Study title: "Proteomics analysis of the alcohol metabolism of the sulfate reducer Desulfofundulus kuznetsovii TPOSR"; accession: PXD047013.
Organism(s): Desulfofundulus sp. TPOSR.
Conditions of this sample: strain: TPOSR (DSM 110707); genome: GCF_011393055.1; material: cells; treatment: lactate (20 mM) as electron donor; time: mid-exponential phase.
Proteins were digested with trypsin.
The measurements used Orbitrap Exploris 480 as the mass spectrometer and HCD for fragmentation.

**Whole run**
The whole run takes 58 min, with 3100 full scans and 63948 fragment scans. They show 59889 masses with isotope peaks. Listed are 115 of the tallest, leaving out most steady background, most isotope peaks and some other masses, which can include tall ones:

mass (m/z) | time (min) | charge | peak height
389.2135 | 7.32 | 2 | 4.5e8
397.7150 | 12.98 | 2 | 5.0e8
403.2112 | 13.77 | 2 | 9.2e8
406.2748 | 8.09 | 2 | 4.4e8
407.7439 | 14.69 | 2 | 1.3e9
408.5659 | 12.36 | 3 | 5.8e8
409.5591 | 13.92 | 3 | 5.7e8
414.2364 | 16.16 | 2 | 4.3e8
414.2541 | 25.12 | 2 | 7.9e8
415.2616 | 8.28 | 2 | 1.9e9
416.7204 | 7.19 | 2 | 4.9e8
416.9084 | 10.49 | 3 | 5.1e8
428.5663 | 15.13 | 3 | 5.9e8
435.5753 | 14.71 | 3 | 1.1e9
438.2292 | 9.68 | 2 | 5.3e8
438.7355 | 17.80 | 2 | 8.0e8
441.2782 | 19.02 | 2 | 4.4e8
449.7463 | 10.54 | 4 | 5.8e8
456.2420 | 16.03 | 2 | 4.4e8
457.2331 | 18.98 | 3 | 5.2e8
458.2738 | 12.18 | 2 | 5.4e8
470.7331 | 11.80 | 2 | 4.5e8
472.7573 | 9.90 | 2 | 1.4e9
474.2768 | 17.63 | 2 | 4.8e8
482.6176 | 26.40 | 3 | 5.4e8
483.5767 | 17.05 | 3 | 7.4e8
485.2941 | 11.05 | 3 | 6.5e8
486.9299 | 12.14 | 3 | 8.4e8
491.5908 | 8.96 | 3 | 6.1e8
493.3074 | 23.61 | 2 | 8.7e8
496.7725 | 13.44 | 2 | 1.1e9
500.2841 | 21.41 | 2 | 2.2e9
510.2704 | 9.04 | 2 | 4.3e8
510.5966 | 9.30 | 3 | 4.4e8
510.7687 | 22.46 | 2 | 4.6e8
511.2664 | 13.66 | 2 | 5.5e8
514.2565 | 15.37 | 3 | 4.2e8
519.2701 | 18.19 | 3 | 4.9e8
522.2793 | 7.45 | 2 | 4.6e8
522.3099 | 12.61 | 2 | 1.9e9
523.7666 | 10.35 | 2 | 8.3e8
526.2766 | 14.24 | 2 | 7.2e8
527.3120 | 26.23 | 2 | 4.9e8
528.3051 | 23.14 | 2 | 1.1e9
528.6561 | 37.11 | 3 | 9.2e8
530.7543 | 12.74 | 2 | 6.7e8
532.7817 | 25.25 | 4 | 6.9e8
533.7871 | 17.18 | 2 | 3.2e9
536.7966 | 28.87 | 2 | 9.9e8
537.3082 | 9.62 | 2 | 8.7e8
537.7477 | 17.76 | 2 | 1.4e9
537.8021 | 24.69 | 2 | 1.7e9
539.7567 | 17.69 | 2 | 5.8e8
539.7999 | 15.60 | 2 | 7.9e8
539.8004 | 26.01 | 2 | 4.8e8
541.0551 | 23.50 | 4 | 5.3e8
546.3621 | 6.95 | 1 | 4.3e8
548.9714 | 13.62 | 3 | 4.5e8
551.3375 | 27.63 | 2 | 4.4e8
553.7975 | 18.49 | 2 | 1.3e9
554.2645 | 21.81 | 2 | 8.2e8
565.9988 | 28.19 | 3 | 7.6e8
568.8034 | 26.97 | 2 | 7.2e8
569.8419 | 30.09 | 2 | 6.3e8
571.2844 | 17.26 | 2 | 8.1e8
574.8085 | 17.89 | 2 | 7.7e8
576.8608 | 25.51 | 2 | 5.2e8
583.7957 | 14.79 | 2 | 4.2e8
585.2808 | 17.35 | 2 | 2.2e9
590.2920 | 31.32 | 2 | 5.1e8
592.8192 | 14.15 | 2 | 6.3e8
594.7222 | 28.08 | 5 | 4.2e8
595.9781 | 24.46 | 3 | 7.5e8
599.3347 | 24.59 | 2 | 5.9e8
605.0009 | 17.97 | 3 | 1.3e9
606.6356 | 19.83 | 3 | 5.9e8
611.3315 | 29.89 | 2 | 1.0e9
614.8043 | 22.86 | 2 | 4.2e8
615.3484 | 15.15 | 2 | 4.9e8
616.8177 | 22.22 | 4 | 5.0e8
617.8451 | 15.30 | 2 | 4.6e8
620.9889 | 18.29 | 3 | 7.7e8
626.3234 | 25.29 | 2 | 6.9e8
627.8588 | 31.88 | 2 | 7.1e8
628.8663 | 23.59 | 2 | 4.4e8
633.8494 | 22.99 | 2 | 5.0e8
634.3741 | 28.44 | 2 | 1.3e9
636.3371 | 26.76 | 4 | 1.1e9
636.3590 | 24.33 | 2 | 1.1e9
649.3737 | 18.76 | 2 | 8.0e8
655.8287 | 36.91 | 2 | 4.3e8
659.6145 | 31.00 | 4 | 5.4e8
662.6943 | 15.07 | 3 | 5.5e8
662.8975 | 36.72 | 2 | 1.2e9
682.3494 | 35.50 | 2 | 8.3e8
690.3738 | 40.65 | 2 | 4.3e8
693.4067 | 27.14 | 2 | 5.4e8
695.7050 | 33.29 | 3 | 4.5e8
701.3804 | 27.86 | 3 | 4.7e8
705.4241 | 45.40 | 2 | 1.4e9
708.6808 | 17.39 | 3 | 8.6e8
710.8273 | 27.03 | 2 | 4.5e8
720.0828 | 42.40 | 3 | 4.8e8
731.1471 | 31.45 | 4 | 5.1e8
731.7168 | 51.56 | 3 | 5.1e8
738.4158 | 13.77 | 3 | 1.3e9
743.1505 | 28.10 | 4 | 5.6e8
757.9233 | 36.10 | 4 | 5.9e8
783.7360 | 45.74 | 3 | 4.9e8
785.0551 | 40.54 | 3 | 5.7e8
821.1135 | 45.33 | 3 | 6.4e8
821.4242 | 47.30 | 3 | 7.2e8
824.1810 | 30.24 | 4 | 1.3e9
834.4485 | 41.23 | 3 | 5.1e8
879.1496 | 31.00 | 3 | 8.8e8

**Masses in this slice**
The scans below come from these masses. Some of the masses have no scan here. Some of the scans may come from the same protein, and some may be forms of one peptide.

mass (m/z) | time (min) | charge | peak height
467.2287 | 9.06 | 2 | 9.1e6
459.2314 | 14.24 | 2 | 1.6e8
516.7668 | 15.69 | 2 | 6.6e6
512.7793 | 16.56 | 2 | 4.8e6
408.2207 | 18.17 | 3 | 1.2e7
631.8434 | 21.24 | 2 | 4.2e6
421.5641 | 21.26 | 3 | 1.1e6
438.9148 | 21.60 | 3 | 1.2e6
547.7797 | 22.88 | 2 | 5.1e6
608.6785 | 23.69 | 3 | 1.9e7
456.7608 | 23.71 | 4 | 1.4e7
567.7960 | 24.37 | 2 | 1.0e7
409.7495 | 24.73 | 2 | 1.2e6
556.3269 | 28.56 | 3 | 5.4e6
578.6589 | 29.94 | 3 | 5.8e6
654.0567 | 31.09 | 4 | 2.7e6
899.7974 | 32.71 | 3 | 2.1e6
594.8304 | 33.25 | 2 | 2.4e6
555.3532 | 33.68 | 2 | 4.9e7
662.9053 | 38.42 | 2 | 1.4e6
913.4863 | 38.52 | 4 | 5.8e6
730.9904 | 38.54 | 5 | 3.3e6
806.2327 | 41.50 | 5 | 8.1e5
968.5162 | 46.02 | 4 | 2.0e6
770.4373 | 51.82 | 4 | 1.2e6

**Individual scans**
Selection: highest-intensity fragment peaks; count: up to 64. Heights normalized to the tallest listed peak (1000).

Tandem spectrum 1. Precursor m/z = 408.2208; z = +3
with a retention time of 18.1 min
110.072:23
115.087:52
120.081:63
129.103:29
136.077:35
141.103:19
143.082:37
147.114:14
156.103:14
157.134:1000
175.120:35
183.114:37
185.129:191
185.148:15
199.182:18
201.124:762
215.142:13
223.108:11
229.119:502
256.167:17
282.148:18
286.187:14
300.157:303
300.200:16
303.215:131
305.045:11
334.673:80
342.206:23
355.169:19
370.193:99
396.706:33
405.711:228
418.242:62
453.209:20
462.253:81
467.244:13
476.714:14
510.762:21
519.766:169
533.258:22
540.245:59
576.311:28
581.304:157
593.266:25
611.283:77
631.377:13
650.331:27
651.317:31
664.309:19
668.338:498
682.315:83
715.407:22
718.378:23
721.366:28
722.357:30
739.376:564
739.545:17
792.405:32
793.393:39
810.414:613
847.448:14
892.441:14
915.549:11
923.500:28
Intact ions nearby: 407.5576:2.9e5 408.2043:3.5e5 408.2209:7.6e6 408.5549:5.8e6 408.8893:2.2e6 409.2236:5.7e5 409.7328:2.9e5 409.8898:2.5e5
Interpreted peaks: {"internal-AA-CO": 115.087, "y1-H2O": 129.103, "imm. Y": 136.077, "internal-AA": 143.082, "y1": 147.114, "a2": 157.134, "b2": 185.129, "internal-ID-CO": 201.124, "internal-ID": 229.119, "internal-LAA": 256.167, "b3-H2O": 282.148, "y2-NH3": 286.187, "b3": 300.157, "y2": 303.215, "y5++": 334.673, "internal-IDL": 342.206, "y6++": 370.193, "y7-H2O++": 396.706, "y7++": 405.711, "y3": 418.242, "y8++": 462.253, "y9-H2O++": 510.762, "y9++": 519.766, "y10++": 576.311, "y4": 581.304, "y5-H2O": 650.331, "y5-NH3": 651.317, "y5": 668.338, "y6-H2O": 721.366, "y6-NH3": 722.357, "y6": 739.376, "y7-H2O": 792.405, "y7-NH3": 793.393, "y7": 810.414, "y8": 923.500}
Suggested sequence: AIDLAASYDRK
P(correct): 99%
Lower-ranked matches: none

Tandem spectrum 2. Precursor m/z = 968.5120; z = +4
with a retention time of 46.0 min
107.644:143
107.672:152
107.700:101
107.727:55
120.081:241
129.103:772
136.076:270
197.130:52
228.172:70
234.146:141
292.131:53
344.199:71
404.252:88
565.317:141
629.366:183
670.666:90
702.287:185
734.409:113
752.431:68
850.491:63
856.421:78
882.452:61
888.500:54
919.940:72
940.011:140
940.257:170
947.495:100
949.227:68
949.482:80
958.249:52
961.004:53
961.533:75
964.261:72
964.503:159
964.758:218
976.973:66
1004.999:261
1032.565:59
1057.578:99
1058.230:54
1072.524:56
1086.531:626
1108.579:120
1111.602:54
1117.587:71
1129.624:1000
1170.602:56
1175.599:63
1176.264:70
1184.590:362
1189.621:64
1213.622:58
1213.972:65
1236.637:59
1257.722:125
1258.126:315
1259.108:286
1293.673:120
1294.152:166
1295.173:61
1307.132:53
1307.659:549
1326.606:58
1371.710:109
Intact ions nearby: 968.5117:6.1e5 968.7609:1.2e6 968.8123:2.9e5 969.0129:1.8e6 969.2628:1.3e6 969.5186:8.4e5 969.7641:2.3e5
Interpreted peaks: {"imm. F": 120.081, "y1-H2O": 129.103, "imm. Y": 136.076, "internal-PV": 197.130, "internal-VK": 228.172, "y2": 234.146, "internal-PVF": 344.199, "y4": 404.252, "y12++": 565.317, "y13++": 629.366, "b5": 702.287, "y8": 734.409, "y15++": 752.431, "y17++": 850.491, "b15++": 919.940, "y10": 961.533, "p-NH3++++": 964.261, "b17++": 1004.999, "y11": 1032.565, "b18++": 1086.531, "y12-H2O": 1111.602, "y12": 1129.624, "b32+++": 1175.599, "b20++": 1184.590, "y13": 1257.722, "b21++": 1258.126, "b22++": 1307.659, "b11": 1326.606, "b23++": 1371.710}
Suggested sequence: DWERDPEAVLDRVEQLGYPVFVKPANLGSSVGISK
P(correct): 90%
Lower-ranked matches: none

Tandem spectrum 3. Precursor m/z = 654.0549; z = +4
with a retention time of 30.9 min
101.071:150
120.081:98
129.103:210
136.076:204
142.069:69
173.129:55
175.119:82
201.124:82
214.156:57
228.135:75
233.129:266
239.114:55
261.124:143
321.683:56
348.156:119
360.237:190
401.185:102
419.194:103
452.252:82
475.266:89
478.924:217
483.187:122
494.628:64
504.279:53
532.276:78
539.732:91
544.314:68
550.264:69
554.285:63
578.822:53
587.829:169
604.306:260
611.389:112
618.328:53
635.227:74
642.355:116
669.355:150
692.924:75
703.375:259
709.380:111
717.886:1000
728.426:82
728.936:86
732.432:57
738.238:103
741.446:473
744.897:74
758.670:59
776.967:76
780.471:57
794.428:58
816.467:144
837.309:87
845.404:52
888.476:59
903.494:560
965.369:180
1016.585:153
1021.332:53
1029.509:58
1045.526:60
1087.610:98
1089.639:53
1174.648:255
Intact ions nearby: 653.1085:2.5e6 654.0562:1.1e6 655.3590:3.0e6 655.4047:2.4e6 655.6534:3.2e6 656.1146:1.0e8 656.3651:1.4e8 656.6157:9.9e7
Interpreted peaks: -
Suggested sequence: no peptide assigned

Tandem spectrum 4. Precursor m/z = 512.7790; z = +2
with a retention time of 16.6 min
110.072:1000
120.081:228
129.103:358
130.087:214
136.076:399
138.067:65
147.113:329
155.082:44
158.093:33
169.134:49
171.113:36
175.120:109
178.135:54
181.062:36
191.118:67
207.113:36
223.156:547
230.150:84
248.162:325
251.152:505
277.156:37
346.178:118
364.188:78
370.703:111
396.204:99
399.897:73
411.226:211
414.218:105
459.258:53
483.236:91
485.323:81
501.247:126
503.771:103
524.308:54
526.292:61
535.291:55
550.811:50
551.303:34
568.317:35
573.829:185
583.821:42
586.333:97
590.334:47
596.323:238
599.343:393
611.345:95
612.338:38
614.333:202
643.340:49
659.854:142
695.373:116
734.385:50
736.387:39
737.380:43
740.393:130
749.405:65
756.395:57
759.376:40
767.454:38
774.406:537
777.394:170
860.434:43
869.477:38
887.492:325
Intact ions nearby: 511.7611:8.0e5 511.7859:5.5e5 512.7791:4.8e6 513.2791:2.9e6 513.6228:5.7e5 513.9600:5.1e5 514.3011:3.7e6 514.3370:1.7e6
Interpreted peaks: {"imm. H": 110.072, "y1-H2O": 129.103, "y1-NH3": 130.087, "imm. Y": 136.076, "y1": 147.113, "a2": 223.156, "y2-H2O": 230.150, "y2": 248.162, "b2": 251.152, "internal-LY": 277.156, "internal-LYS-H2O": 346.178, "internal-LYS": 364.188, "b3-H2O": 396.204, "y3": 411.226, "b3": 414.218, "b4-H2O": 483.236, "b4": 501.247, "p-H2O++": 503.771, "y4": 524.308, "a5": 586.333, "b5-H2O": 596.323, "y5": 611.345, "b5": 614.333, "a6": 749.405, "y6-H2O": 756.395, "y6": 774.406, "b6": 777.394, "b7-H2O": 860.434, "y7-H2O": 869.477, "y7": 887.492}
Suggested sequence: HLYSIYTK
P(correct): 99%
Lower-ranked matches: none

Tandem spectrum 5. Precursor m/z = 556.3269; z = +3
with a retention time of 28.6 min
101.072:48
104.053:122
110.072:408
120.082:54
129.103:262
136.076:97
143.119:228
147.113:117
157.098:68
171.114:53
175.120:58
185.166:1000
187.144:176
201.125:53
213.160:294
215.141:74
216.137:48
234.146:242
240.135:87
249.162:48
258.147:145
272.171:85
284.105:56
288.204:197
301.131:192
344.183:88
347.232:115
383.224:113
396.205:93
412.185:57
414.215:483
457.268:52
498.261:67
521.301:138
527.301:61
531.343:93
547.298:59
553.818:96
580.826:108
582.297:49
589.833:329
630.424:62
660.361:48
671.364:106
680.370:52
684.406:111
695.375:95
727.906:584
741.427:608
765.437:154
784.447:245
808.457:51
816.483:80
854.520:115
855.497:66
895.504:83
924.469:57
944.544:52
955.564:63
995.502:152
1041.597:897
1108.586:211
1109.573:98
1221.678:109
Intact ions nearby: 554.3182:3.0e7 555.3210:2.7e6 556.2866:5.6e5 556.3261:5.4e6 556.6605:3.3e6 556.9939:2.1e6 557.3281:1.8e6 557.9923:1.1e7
Interpreted peaks: {"imm. Q": 101.072, "imm. H": 110.072, "y1-H2O": 129.103, "imm. Y": 136.076, "internal-VA-CO": 143.119, "y1": 147.113, "internal-VA": 171.114, "a2": 185.166, "internal-LS": 201.125, "b2": 213.160, "y2-H2O": 216.137, "y2": 234.146, "internal-YH": 301.131, "y3": 347.232, "internal-PQAD": 412.185, "internal-LYH": 414.215, "y10++": 521.301, "internal-ILYH": 527.301, "y11-H2O++": 580.826, "y11++": 589.833, "y6": 630.424, "y12++": 671.364, "y13++": 727.906, "y14++": 784.447, "y8": 816.483, "y9": 944.544, "y10": 1041.597}
Suggested sequence: VILYHPQADVALLSK
P(correct): 99%
Lower-ranked matches: none

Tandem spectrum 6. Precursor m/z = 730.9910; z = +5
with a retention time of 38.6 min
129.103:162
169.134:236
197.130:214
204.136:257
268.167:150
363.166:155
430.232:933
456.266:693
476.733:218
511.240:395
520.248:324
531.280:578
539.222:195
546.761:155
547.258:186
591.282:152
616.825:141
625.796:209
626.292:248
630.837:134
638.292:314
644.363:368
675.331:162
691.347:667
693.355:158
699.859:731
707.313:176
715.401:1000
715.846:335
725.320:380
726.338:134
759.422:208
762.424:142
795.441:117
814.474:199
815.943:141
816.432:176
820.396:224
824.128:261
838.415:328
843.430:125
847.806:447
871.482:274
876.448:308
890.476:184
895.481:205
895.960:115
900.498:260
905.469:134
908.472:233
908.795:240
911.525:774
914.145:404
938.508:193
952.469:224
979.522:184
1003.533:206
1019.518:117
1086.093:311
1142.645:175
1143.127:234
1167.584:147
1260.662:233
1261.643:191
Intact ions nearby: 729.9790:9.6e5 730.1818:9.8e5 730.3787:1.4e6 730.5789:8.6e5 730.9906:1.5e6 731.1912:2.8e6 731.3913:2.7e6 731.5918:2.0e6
Interpreted peaks: {"y1-H2O": 129.103, "internal-PV-CO": 169.134, "internal-PV": 197.130, "y2": 204.136, "internal-PVA": 268.167, "b7++": 363.166, "y4": 430.232, "y9++": 456.266, "b9++": 476.733, "b10-H2O++": 511.240, "b10++": 520.248, "y5": 531.280, "b5": 539.222, "b11-H2O++": 546.761, "b11-NH3++": 547.258, "b12++": 591.282, "b13-H2O++": 625.796, "b13-NH3++": 626.292, "b6": 638.292, "y6": 644.363, "b14-H2O++": 675.331, "b7-H2O": 707.313, "y7": 715.401, "b7": 725.320, "y8": 814.474, "b8-H2O": 820.396, "y23+++": 824.128, "b8": 838.415, "b24+++": 843.430, "y24+++": 847.806, "y25+++": 871.482, "b25+++": 876.448, "y26+++": 900.498, "y9": 911.525, "b26+++": 914.145, "y27+++": 938.508, "b9": 952.469, "b28+++": 979.522, "y20++": 1086.093, "y21++": 1142.645}
Suggested sequence: SGEHQVSLNSAASVIGALDKDRYEVIPVAITPEGK
P(correct): 99%
Lower-ranked matches: none

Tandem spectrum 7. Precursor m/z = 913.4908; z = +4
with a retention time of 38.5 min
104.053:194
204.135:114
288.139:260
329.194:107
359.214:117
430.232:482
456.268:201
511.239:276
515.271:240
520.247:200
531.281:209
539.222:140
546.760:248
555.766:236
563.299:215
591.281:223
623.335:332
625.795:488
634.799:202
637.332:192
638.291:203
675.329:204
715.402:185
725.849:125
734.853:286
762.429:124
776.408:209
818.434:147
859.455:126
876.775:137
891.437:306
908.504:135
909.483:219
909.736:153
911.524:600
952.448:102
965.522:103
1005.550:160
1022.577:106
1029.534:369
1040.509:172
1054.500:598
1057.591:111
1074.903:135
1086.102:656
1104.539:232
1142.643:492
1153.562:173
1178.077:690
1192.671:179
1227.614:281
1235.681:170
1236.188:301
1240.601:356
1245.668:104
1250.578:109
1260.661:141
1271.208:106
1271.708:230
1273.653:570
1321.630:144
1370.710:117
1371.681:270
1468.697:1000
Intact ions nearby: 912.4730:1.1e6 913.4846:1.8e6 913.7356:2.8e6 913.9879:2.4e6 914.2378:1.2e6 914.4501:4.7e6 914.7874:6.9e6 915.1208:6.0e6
The same neutral mass as scan 6, in a different charge state and at about the same time. Shared peaks include scan 6's y2, y4, y5, y7, y9, y9++, y20++ and y21++.
Interpreted peaks: {"y2": 204.135, "y4": 430.232, "y9++": 456.268, "b10-H2O++": 511.239, "b10++": 520.247, "y5": 531.281, "b5": 539.222, "b11-H2O++": 546.760, "b11++": 555.766, "b12++": 591.281, "b13-H2O++": 625.795, "b13++": 634.799, "b6": 638.291, "b14-H2O++": 675.329, "y7": 715.402, "y9": 911.524, "b9": 952.448, "y17++": 965.522, "y19++": 1057.591, "y20++": 1086.102, "y21++": 1142.643, "y23++": 1235.681, "y23++ isotope": 1236.188, "b13-H2O": 1250.578, "y24++": 1271.208, "y24++ isotope": 1271.708, "b26++": 1370.710}
Suggested sequence: SGEHQVSLNSAASVIGALDKDRYEVIPVAITPEGK
P(correct): 90%
Lower-ranked matches: none
Another precursor seems to contribute: VGMVFQRPNPFPMSVYDNVAYGPR/3 at m/z 914.45, with b3 288.139, y3 329.194, y5 563.299, y7 776.408, b7 818.434, y8 891.437, b9 1029.534, y9 1054.500, y10 1153.562, y11 1240.601, b11 1273.653, y13 1468.697

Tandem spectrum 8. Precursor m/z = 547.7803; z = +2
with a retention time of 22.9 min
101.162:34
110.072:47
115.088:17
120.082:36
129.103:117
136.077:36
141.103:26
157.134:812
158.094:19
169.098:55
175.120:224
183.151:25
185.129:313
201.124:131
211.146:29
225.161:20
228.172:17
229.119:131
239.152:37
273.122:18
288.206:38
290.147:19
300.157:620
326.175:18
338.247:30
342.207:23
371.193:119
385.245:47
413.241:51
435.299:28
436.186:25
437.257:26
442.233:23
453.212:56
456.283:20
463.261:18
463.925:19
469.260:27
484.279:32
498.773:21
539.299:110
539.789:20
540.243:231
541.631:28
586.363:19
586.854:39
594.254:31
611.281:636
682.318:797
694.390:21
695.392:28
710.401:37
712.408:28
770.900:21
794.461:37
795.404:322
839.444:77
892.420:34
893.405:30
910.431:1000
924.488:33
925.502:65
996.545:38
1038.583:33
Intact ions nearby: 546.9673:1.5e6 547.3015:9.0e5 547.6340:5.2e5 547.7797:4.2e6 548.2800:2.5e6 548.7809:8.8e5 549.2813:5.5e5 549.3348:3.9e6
Compared with scan 1, this peptide measures about 128.09 Da lighter. Shared peaks include that scan's b2 and b3. Moved by the same mass: scan 1's y2 to 175.120 (y1 here), y3 to 290.147 (y2 here), y4 to 453.212 (y3 here), y5 to 540.243 (y4 here), y6 to 611.281 (y5 here).
Interpreted peaks: {"imm. Y": 136.077, "a2": 157.134, "y1-NH3": 158.094, "y1": 175.120, "b2": 185.129, "internal-ID-CO": 201.124, "internal-ID": 229.119, "y2-NH3": 273.122, "y2": 290.147, "b3": 300.157, "internal-IDL": 342.207, "internal-DLAA": 371.193, "a4": 385.245, "b4": 413.241, "y3-NH3": 436.186, "y3": 453.212, "a5": 456.283, "b5": 484.279, "y4": 540.243, "y5-NH3": 594.254, "y5": 611.281, "y6": 682.318, "y7": 795.404, "y8-H2O": 892.420, "y8-NH3": 893.405, "y8": 910.431}
Suggested sequence: AIDLAASYDR
P(correct): 99%
Lower-ranked matches: none

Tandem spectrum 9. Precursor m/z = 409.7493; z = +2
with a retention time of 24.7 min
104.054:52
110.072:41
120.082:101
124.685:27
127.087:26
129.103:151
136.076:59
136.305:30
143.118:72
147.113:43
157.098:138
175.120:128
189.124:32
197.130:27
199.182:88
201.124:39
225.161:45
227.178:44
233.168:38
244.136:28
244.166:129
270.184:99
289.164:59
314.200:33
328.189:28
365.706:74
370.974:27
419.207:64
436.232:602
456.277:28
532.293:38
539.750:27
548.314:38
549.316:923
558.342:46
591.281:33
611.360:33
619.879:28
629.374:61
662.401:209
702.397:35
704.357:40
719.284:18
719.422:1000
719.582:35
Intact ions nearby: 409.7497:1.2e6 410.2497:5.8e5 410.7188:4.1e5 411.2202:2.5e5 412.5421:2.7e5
Interpreted peaks: {"imm. F": 120.082, "a2": 143.118, "y1": 175.120, "b3": 270.184, "y3": 289.164, "y4-NH3": 419.207, "y4": 436.232, "y5-NH3": 532.293, "y5": 549.316, "y7-NH3": 702.397, "y7": 719.422}
Suggested sequence: VAVIFGGR
P(correct): 95%
Lower-ranked matches: none

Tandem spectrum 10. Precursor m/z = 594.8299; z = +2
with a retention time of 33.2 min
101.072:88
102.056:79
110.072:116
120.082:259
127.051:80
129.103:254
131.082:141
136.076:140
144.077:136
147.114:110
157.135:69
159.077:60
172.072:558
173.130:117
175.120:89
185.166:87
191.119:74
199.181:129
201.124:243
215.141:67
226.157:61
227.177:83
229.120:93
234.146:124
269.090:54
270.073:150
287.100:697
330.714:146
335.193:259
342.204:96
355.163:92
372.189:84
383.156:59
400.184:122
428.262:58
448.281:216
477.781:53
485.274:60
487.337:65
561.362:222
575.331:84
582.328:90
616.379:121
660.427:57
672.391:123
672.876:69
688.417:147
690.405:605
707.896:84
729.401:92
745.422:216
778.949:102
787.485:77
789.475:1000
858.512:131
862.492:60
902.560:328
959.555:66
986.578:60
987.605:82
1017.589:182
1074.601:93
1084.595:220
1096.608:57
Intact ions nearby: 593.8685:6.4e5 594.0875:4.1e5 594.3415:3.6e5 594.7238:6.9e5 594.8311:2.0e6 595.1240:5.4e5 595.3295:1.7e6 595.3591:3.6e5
Interpreted peaks: {"imm. E": 102.056, "y1-H2O": 129.103, "a2": 144.077, "y1": 147.114, "b2": 172.072, "internal-IL-CO": 199.181, "internal-DI-CO": 201.124, "internal-LT": 215.141, "internal-IL": 227.177, "internal-DI": 229.120, "y2": 234.146, "b3-H2O": 269.090, "b3-NH3": 270.073, "b3": 287.100, "y3": 335.193, "internal-IVE": 342.204, "a4": 372.189, "b4-NH3": 383.156, "b4": 400.184, "y4": 448.281, "y5": 561.362, "y6-H2O": 672.391, "y6": 690.405, "y7": 789.475, "y8": 902.560, "y9": 1017.589, "y10": 1074.601}
Suggested sequence: NGDIVEILTSK
P(correct): 99%
Lower-ranked matches: none

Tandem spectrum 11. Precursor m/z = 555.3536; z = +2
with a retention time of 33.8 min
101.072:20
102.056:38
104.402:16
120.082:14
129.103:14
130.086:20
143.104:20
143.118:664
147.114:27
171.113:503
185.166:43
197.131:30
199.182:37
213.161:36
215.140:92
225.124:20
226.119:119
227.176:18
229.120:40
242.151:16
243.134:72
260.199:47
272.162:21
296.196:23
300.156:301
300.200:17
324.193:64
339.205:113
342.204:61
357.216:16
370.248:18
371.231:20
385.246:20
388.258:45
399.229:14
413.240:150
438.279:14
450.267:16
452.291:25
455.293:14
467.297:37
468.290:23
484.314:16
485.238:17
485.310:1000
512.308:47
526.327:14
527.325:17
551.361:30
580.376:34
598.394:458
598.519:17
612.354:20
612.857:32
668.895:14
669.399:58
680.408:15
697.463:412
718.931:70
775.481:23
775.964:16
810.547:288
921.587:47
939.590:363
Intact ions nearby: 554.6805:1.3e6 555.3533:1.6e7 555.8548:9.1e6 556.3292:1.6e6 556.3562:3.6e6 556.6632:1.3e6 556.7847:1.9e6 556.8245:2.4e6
Interpreted peaks: {"imm. Q": 101.072, "imm. E": 102.056, "y1-H2O": 129.103, "y1-NH3": 130.086, "a2": 143.118, "y1": 147.114, "b2": 171.113, "internal-LV-CO": 185.166, "internal-LV": 213.161, "internal-EL-CO": 215.140, "internal-EL-H2O": 225.124, "internal-PQ": 226.119, "internal-VE": 229.120, "internal-QL": 242.151, "internal-EL": 243.134, "y2": 260.199, "a3": 272.162, "b3": 300.156, "internal-VEL-H2O": 324.193, "internal-LPQ": 339.205, "internal-VEL": 342.204, "y3-H2O": 370.248, "y3-NH3": 371.231, "a4": 385.246, "y3": 388.258, "b4": 413.240, "internal-LPQL": 452.291, "y4-H2O": 467.297, "a5": 484.314, "y4": 485.310, "b5": 512.308, "y5": 598.394, "y6": 697.463, "y7": 810.547, "y8-H2O": 921.587, "y8": 939.590}
Suggested sequence: AVELVLPQLK
P(correct): 99%
Lower-ranked matches: none

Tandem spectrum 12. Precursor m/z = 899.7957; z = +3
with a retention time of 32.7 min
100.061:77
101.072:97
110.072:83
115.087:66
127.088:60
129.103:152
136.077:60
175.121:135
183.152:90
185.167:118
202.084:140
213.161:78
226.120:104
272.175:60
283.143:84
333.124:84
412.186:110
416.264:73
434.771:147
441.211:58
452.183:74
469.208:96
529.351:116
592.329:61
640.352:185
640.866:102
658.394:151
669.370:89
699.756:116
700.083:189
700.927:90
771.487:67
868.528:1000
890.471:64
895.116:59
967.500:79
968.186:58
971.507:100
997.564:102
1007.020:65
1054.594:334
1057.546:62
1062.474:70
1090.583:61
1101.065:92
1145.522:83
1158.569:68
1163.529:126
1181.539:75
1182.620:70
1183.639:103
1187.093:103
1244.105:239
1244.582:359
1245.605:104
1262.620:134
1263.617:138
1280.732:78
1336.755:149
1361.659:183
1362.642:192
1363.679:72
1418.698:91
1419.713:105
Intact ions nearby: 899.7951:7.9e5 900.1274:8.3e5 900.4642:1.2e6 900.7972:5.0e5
Interpreted peaks: {"imm. Q": 101.072, "imm. H": 110.072, "imm. Y": 136.077, "y1": 175.121, "b2": 202.084, "internal-PQ": 226.120, "internal-GPQ": 283.143, "b3": 333.124, "internal-PQGE": 412.186, "y3": 416.264, "y7++": 434.771, "y4": 529.351, "y11++": 640.352, "y5": 658.394, "y6": 771.487, "y7": 868.528, "y8": 997.564, "y9": 1054.594, "b9": 1062.474, "b10-H2O": 1145.522, "b10": 1163.529, "b11-H2O": 1244.582, "y12": 1336.755, "b12": 1361.659, "b13": 1418.698, "b13 isotope": 1419.713}
Suggested sequence: SNMYQSLHTTVVGPQGEPLEIQIR
P(correct): 99%
Lower-ranked matches: none

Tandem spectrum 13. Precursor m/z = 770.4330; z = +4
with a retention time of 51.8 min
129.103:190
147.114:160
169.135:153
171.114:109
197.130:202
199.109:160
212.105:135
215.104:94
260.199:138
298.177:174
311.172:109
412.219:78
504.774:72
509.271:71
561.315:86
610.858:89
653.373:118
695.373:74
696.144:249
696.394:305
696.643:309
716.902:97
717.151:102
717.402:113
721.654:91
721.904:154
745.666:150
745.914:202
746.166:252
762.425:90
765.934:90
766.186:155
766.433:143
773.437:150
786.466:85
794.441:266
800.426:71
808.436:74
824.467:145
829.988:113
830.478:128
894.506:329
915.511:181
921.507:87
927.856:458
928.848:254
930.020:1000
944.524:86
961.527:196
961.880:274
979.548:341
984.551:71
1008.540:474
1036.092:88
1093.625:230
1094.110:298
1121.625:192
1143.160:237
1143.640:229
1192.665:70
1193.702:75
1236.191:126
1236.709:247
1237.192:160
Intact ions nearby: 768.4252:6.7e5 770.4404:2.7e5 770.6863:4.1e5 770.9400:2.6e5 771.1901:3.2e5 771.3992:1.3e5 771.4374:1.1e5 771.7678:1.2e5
Interpreted peaks: {"y1-H2O": 129.103, "y1": 147.114, "a2": 169.135, "b2": 197.130, "y2": 260.199, "b3": 298.177, "internal-PNV": 311.172, "internal-TPNV": 412.219, "b5": 509.271, "b7": 695.373, "y28++++": 745.666, "y28++++ isotope": 745.914, "y28++++ 2nd isotope": 746.166, "y21+++": 762.425, "p-H2O++++": 765.934, "p-H2O++++ isotope": 766.186, "p-H2O++++ 2nd isotope": 766.433, "b8": 794.441, "y23+++": 824.467, "y26+++": 927.856, "y27+++": 961.527, "b10": 1008.540, "y19++": 1036.092, "y22++": 1192.665, "y23++": 1236.191}
Suggested sequence: VPTPNVSVVDFVAQLSRPVTVEE(me)VNGALK
P(correct): 10%
Lower-ranked matches: VPTPNVSVVDFVAQLSRPVTVE(me)EVNGALK, probability 10%; VPTPNVSVVDFVAQLSR(me)PVTVEEVNGALK, probability 10%
The doubt is over which residue is modified.

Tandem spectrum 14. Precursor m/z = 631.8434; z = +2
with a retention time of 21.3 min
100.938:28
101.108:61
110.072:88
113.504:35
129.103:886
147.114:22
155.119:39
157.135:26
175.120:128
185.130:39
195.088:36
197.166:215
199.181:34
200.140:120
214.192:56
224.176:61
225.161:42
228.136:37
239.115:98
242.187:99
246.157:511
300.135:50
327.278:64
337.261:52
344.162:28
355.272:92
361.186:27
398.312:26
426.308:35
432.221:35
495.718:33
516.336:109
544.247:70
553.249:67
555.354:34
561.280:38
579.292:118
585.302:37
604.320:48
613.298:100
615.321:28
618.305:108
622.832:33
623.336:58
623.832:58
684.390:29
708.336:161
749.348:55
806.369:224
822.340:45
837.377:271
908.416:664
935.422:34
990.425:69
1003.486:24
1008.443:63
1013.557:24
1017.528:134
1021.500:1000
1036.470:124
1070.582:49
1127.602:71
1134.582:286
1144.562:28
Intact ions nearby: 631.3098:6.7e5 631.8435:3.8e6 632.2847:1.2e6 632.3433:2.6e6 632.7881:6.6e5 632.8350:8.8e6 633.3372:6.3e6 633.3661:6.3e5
Interpreted peaks: {"a1": 101.108, "internal-IA-CO": 157.135, "y1": 175.120, "internal-IA": 185.130, "a2": 214.192, "b2-H2O": 224.176, "b2-NH3": 225.161, "b2": 242.187, "y2": 246.157, "a3": 327.278, "b3-H2O": 337.261, "y3-NH3": 344.162, "b3": 355.272, "y3": 361.186, "a4": 398.312, "b4": 426.308, "y4": 432.221, "b5": 555.354, "y5-H2O": 561.280, "y5": 579.292, "p-H2O++": 622.832, "p-NH3++": 623.336, "p-NH3++ isotope": 623.832, "b6": 684.390, "y6": 708.336, "y7": 837.377, "y8": 908.416, "y9-H2O": 1003.486, "b9": 1017.528, "y9": 1021.500, "y10": 1134.582}
Suggested sequence: KIIAEEFADAR
P(correct): 99%
Lower-ranked matches: none

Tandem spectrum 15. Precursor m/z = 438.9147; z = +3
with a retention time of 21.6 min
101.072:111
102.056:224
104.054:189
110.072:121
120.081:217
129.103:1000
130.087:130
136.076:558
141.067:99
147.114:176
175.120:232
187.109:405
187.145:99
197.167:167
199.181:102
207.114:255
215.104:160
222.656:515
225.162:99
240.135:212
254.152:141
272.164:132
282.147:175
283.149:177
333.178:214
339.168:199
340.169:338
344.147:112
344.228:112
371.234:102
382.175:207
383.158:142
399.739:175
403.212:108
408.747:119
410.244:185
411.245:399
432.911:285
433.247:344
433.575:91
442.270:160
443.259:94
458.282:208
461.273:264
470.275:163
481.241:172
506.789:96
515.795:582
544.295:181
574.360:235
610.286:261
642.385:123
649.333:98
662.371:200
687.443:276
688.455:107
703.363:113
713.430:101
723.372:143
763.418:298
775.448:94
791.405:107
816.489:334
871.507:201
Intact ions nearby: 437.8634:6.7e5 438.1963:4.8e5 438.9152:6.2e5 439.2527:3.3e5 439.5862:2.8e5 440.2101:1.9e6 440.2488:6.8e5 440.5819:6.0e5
Interpreted peaks: {"a1": 101.072, "imm. E": 102.056, "y1-H2O": 129.103, "y1-NH3": 130.087, "y1": 147.114, "y3": 333.178, "internal-DVE": 344.147, "y6++": 344.228, "b4-H2O": 382.175, "b4-NH3": 383.158, "y7-H2O++": 399.739, "y7++": 408.747, "p-H2O+++": 432.911, "p-H2O+++ isotope": 433.247, "y4-H2O": 443.259, "y8++": 458.282, "y4": 461.273, "b5-H2O": 481.241, "y9-H2O++": 506.789, "y9++": 515.795, "y5": 574.360, "b6-H2O": 610.286, "y6": 687.443, "b7-H2O": 723.372, "y7": 816.489}
Suggested sequence: QGVDVELLKGEK
P(correct): 99%
Lower-ranked matches: none

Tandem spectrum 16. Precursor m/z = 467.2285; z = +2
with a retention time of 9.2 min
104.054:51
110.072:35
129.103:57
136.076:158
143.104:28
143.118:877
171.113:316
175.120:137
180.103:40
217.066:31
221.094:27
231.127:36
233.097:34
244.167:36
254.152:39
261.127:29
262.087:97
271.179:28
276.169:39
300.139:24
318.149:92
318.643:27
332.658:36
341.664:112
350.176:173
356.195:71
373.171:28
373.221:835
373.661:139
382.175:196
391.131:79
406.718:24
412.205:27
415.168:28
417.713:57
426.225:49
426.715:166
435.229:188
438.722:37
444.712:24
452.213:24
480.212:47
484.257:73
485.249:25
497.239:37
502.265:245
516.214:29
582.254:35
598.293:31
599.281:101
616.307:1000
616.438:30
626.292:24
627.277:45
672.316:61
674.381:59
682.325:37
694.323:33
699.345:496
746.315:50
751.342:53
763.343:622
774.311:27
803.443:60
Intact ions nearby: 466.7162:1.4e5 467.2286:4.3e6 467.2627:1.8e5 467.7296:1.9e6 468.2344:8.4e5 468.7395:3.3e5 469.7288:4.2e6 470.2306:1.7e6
Interpreted peaks: {"imm. M": 104.054, "a2": 143.118, "b2": 171.113, "y1": 175.120, "b3-CH4SO": 254.152, "internal-LM(ox)": 261.127, "internal-M(ox)N": 262.087, "y2": 276.169, "b3-H2O": 300.139, "b3": 318.149, "y6-CH4SO++": 350.176, "y3-NH3": 356.195, "y6-H2O++": 373.171, "y3": 373.221, "y6-NH3++": 373.661, "y6++": 382.175, "internal-M(ox)NE": 391.131, "y7-CH4SO++": 406.718, "b4-NH3": 415.168, "p-CH4SO++": 435.229, "y7++": 438.722, "y4-H2O": 484.257, "b5-CH4SO": 497.239, "y4": 502.265, "y5-H2O": 598.293, "y5-NH3": 599.281, "y5": 616.307, "y6-CH4SO": 699.345, "y6-NH3": 746.315, "y6": 763.343}
Suggested sequence: GLM(ox)NEPTR
P(correct): 99%
Lower-ranked matches: none

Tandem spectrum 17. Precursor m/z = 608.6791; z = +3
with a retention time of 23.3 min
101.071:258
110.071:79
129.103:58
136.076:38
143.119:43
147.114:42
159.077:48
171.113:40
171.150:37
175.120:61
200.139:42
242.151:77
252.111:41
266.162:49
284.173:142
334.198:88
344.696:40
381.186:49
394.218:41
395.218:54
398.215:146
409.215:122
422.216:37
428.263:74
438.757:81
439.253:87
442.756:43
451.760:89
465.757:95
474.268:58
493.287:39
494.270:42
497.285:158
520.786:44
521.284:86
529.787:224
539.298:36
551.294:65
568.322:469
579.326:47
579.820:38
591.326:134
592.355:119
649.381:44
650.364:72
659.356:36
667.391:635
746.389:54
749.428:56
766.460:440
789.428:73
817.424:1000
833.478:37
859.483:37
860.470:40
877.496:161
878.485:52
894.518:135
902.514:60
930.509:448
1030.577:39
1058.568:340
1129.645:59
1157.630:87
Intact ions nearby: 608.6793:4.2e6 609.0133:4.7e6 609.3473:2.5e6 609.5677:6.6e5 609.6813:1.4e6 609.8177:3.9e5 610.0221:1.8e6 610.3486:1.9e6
Interpreted peaks: {"imm. Q": 101.071, "imm. H": 110.071, "y1-H2O": 129.103, "imm. Y": 136.076, "internal-VA-CO": 143.119, "y1": 147.114, "b2": 159.077, "internal-VA": 171.113, "internal-IQ": 242.151, "internal-NH": 252.111, "y2-H2O": 266.162, "y2": 284.173, "y6++": 334.198, "b6++": 344.696, "y3-NH3": 381.186, "y3": 398.215, "b7++": 409.215, "internal-AVNH": 422.216, "b4": 428.263, "y8-NH3++": 439.253, "b8++": 465.757, "y4": 497.285, "b9-H2O++": 520.786, "b9++": 529.787, "y5-NH3": 551.294, "y5": 568.322, "b10++": 579.326, "b5": 591.326, "y6-NH3": 650.364, "y6": 667.391, "y7-NH3": 749.428, "y7": 766.460, "a7": 789.428, "b7": 817.424, "y14++": 833.478, "y8-NH3": 877.496, "y8": 894.518, "a8": 902.514, "b8": 930.509, "a9": 1030.577, "b9": 1058.568, "a10": 1129.645, "b10": 1157.630}
Suggested sequence: ASLRYPEIQVVAVNHK
P(correct): 99%
Lower-ranked matches: none

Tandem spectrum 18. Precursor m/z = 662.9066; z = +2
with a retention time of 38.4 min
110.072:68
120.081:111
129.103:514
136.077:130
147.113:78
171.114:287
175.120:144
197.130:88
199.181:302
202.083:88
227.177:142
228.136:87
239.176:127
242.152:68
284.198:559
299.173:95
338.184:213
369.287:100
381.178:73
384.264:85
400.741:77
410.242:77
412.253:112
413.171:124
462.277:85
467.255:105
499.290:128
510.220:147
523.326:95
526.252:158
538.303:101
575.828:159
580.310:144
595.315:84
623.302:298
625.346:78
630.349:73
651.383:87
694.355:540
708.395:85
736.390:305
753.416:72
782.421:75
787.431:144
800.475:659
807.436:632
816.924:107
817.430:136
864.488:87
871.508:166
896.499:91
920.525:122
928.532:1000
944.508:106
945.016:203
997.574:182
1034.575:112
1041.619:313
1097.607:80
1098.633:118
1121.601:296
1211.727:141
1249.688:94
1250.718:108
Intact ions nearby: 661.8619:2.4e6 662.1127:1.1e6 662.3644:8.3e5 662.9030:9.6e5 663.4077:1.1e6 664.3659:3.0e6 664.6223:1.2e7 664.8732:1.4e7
Interpreted peaks: {"y1-H2O": 129.103, "y1": 147.113, "b2": 171.114, "internal-IGA": 242.152, "b3": 284.198, "y7++": 400.741, "internal-APQL": 410.242, "y4": 462.277, "internal-PQLAL": 523.326, "y7": 800.475, "y8": 871.508, "y9": 928.532, "y10": 1041.619, "y12": 1211.727}
Suggested sequence: IGLIGAPQLALMK
P(correct): 99%
Lower-ranked matches: none

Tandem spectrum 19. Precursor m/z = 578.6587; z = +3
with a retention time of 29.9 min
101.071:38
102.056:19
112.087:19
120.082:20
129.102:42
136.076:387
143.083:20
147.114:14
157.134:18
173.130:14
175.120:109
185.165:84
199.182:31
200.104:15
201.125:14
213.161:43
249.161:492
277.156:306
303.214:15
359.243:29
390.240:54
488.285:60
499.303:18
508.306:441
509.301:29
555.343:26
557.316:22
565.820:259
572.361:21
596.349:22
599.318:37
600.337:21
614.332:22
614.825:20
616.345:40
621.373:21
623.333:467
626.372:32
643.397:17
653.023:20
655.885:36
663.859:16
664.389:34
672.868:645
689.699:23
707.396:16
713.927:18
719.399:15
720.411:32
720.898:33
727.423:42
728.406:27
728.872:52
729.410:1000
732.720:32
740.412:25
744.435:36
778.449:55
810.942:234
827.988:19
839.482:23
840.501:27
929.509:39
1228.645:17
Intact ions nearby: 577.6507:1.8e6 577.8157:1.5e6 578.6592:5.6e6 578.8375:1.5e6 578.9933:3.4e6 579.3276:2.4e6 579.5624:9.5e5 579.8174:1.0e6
Interpreted peaks: {"imm. R-NH3": 112.087, "imm. Y": 136.076, "y1": 175.120, "internal-LV-CO": 185.165, "internal-AGA": 200.104, "internal-LV": 213.161, "a2": 249.161, "b2": 277.156, "b3": 390.240, "y10-H2O++": 499.303, "y10++": 508.306, "y5-NH3": 555.343, "y11++": 565.820, "y5": 572.361, "y12-H2O++": 614.332, "y12-NH3++": 614.825, "y12++": 623.333, "y6-NH3": 626.372, "y6": 643.397, "y13-H2O++": 663.859, "y13++": 672.868, "y14-H2O++": 720.411, "y14-NH3++": 720.898, "y7-NH3": 727.423, "y14++": 729.410, "y15++": 810.942, "y8-NH3": 840.501}
Suggested sequence: LYLVDDGTLTAGALRR
P(correct): 99%
Lower-ranked matches: none

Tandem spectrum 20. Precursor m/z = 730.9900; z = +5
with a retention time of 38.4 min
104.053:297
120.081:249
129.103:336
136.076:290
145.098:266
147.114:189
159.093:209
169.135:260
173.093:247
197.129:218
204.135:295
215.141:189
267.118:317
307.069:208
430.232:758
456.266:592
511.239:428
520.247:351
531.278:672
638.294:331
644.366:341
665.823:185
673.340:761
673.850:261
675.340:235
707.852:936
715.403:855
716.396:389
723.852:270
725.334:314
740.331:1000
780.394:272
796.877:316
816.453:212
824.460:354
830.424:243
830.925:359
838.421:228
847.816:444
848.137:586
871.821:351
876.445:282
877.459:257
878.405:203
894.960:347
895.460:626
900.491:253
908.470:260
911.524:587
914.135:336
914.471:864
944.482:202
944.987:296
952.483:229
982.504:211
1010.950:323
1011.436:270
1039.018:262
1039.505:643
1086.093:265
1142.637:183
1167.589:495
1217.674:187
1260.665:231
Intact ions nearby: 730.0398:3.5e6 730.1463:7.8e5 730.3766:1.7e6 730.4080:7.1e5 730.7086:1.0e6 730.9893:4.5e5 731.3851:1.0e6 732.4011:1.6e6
Same precursor as scan 6 and at about the same time. Shared peaks include that scan's y5, y6, y7, y9, y9++, y20++, y21++ and y26+++.
Interpreted peaks: {"y1-H2O": 129.103, "imm. Y": 136.076, "y1": 147.114, "y2": 204.135, "y4": 430.232, "y9++": 456.266, "b10-H2O++": 511.239, "b10++": 520.247, "y5": 531.278, "b6": 638.294, "y6": 644.366, "y7": 715.403, "b25+++": 876.445, "y26+++": 900.491, "y9": 911.524, "b26+++": 914.135, "b26+++ isotope": 914.471, "y20++": 1086.093, "y21++": 1142.637}
Suggested sequence: SGEHQVSLNSAASVIGALDKDRYEVIPVAITPEGK
P(correct): 90%
Lower-ranked matches: none

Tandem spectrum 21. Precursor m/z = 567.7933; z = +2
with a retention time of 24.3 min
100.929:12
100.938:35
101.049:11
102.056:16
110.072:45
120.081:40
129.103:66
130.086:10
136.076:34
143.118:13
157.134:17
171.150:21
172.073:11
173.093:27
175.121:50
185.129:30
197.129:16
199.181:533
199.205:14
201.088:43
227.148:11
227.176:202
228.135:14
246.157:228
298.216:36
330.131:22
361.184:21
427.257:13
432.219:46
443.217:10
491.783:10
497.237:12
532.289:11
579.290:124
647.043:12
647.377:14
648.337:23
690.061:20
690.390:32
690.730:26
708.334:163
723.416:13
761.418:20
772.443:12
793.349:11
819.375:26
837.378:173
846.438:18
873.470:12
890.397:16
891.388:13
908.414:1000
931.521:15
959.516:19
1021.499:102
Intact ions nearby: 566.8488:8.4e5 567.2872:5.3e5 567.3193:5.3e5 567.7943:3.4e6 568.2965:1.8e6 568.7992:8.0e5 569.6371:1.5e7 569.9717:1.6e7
Against scan 14, this peptide measures about 128.10 Da lighter. The peaks in common include scan 14's y2, y3, y4, y5, y6, y7, y8 and y9. Shifted by that mass: that scan's b3 to 227.176 (b2 here), b4 to 298.216 (b3 here), b5 to 427.257 (b4 here).
Interpreted peaks: {"imm. E": 102.056, "imm. F": 120.081, "internal-IA-CO": 157.134, "internal-AE-CO": 173.093, "y1": 175.121, "internal-IA": 185.129, "a2": 199.181, "internal-AE": 201.088, "b2": 227.176, "y2": 246.157, "b3": 298.216, "internal-AEE": 330.131, "y3": 361.184, "b4": 427.257, "y4": 432.219, "internal-IAEE": 443.217, "y5": 579.290, "y6": 708.334, "y7": 837.378, "y8-H2O": 890.397, "y8-NH3": 891.388, "y8": 908.414, "y9": 1021.499}
Suggested sequence: IIAEEFADAR
P(correct): 99%
Lower-ranked matches: none

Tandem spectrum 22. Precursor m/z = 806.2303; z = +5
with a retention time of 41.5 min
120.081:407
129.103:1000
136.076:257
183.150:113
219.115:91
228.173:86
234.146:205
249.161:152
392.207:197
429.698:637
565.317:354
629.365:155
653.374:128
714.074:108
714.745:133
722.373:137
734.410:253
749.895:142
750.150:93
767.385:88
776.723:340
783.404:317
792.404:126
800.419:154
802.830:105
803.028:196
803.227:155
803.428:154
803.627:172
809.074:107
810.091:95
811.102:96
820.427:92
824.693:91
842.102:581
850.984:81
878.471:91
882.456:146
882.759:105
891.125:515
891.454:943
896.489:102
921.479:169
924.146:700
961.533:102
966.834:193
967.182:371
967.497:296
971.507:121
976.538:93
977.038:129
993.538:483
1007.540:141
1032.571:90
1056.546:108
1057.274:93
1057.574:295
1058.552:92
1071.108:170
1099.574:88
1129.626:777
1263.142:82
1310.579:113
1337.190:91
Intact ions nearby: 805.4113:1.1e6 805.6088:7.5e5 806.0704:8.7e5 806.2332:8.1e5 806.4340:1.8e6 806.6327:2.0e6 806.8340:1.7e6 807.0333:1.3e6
Against scan 2, the neutral mass is about 156.10 Da heavier. Recurring here: scan 2's y2, y8, y10, y11, y12, y12++ and y13++.
Interpreted peaks: {"imm. F": 120.081, "y1-H2O": 129.103, "imm. Y": 136.076, "internal-VK": 228.173, "y2": 234.146, "b6++": 429.698, "y12++": 565.317, "y13++": 629.365, "b18+++": 722.373, "y8": 734.410, "b19+++": 776.723, "p-NH3^5": 802.830, "p-NH3^5 isotope": 803.028, "p-NH3^5 2nd isotope": 803.227, "p-NH3^5 3rd isotope": 803.428, "b20+++": 809.074, "b21+++": 842.102, "b22+++": 891.125, "b22+++ isotope": 891.454, "b23+++": 924.146, "y10": 961.533, "b24+++": 966.834, "p++++": 1007.540, "y11": 1032.571, "y12": 1129.626}
Suggested sequence: RDWERDPEAVLDRVEQLGYPVFVKPANLGSSVGISK
P(correct): 90%
Lower-ranked matches: none

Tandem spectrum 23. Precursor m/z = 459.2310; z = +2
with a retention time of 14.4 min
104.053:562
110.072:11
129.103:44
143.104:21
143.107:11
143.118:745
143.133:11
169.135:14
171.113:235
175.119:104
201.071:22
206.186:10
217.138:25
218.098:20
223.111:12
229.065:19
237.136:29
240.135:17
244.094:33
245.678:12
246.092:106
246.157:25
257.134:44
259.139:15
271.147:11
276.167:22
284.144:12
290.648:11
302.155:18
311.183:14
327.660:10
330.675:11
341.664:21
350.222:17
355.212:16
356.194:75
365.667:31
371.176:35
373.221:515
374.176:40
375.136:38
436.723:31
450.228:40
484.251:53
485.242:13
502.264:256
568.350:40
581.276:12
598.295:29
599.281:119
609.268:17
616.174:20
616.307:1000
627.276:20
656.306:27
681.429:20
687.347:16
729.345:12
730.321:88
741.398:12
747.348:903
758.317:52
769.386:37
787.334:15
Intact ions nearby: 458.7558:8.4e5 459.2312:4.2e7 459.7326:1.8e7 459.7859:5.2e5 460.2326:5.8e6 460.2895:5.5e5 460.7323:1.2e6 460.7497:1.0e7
Against scan 16, this peptide measures about 16.00 Da lighter. The peaks in common include scan 16's b2, y1, y2, y3, y4 and y5. Shifted by that mass, divided by the ion's charge: scan 16's b3 to 302.155, y6 to 747.348, y6++ to 374.176.
Interpreted peaks: {"imm. M": 104.053, "a2": 143.118, "b2": 171.113, "y1": 175.119, "internal-MN-CO": 218.098, "internal-NE": 244.094, "internal-MN": 246.092, "y2-NH3": 259.139, "y2": 276.167, "b3-H2O": 284.144, "b3": 302.155, "y3-H2O": 355.212, "y3-NH3": 356.194, "y6-NH3++": 365.667, "y3": 373.221, "y6++": 374.176, "internal-MNE": 375.136, "p-H2O++": 450.228, "y4-H2O": 484.251, "y4-NH3": 485.242, "y4": 502.264, "y5-H2O": 598.295, "y5-NH3": 599.281, "y5": 616.307, "y6-NH3": 730.321, "y6": 747.348}
Suggested sequence: GLMNEPTR
P(correct): 99%
Lower-ranked matches: none

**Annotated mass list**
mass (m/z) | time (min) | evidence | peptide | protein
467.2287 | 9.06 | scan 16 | GLM(ox)NEPTR | CxxC-x17-CxxC domain-containing protein (A0A1M6BB84)
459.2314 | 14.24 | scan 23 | GLMNEPTR | CxxC-x17-CxxC domain-containing protein (A0A1M6BB84)
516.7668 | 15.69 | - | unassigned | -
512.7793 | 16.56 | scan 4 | HLYSIYTK | GTP diphosphokinase (A0A1M6LXS8)
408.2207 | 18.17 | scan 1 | AIDLAASYDRK | ddl
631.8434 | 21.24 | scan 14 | KIIAEEFADAR | ddl
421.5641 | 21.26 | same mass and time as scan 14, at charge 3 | KIIAEEFADAR | ddl
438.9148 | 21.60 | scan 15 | QGVDVELLKGEK | GTP diphosphokinase (A0A1M6LXS8)
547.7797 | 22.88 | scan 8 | AIDLAASYDR | ddl
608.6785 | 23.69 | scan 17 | ASLRYPEIQVVAVNHK | Glyceraldehyde-3-phosphate dehydrogenase (A0A1M6C463)
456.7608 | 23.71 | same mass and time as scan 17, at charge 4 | ASLRYPEIQVVAVNHK | Glyceraldehyde-3-phosphate dehydrogenase (A0A1M6C463)
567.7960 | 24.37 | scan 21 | IIAEEFADAR | ddl
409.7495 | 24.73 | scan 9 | VAVIFGGR | ddl
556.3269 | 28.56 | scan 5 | VILYHPQADVALLSK | GTP diphosphokinase (A0A1M6LXS8)
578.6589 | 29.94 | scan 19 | LYLVDDGTLTAGALRR | D-3-phosphoglycerate dehydrogenase (A0A1M6G6Z9)
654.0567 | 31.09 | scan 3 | unassigned | -
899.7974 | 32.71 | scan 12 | SNMYQSLHTTVVGPQGEPLEIQIR | GTP diphosphokinase (A0A1M6LXS8)
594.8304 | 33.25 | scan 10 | NGDIVEILTSK | GTP diphosphokinase (A0A1M6LXS8)
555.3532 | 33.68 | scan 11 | AVELVLPQLK | Glyceraldehyde-3-phosphate dehydrogenase (A0A1M6C463)
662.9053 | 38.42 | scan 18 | IGLIGAPQLALMK | D-3-phosphoglycerate dehydrogenase (A0A1M6G6Z9)
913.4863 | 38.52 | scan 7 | SGEHQVSLNSAASVIGALDKDRYEVIPVAITPEGK | ddl
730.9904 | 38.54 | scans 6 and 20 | SGEHQVSLNSAASVIGALDKDRYEVIPVAITPEGK | ddl
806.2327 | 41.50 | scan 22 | RDWERDPEAVLDRVEQLGYPVFVKPANLGSSVGISK | ddl
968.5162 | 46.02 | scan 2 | DWERDPEAVLDRVEQLGYPVFVKPANLGSSVGISK | ddl
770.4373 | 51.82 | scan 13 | VPTPNVSVVDFVAQLSRPVTVEE(me)VNGALK (only a guess) | Glyceraldehyde-3-phosphate dehydrogenase (A0A1M6C463), if the peptide is right

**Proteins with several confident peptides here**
- Scans 1, 2, 6, 7, 8, 9, 14, 20, 21 and 22: 8 peptides of D-alanine--D-alanine ligase (ddl, A0A1M6G5H6, Desulfofundulus thermosubterraneus). These scans cover residues 6-48, 163-198 and 208-228 of its 372 residues.
- Scans 4, 5, 10, 12 and 15: 5 peptides of GTP diphosphokinase (SAMN02745219_03271, A0A1M6LXS8, Desulfofundulus thermosubterraneus). These scans cover residues 22-36, 250-257, 311-334, 449-459 and 508-519 of its 728 residues.
- Scans 11 and 17: 2 peptides of Glyceraldehyde-3-phosphate dehydrogenase (SAMN02745219_00590, A0A1M6C463, Desulfofundulus thermosubterraneus). These scans cover residues 20-35 and 223-232 of its 343 residues. Scan 13 may belong here too.
- Scans 18 and 19: 2 peptides of D-3-phosphoglycerate dehydrogenase (SAMN02745219_01654, A0A1M6G6Z9, Desulfofundulus thermosubterraneus). These scans cover residues 3-18 and 241-253 of its 348 residues.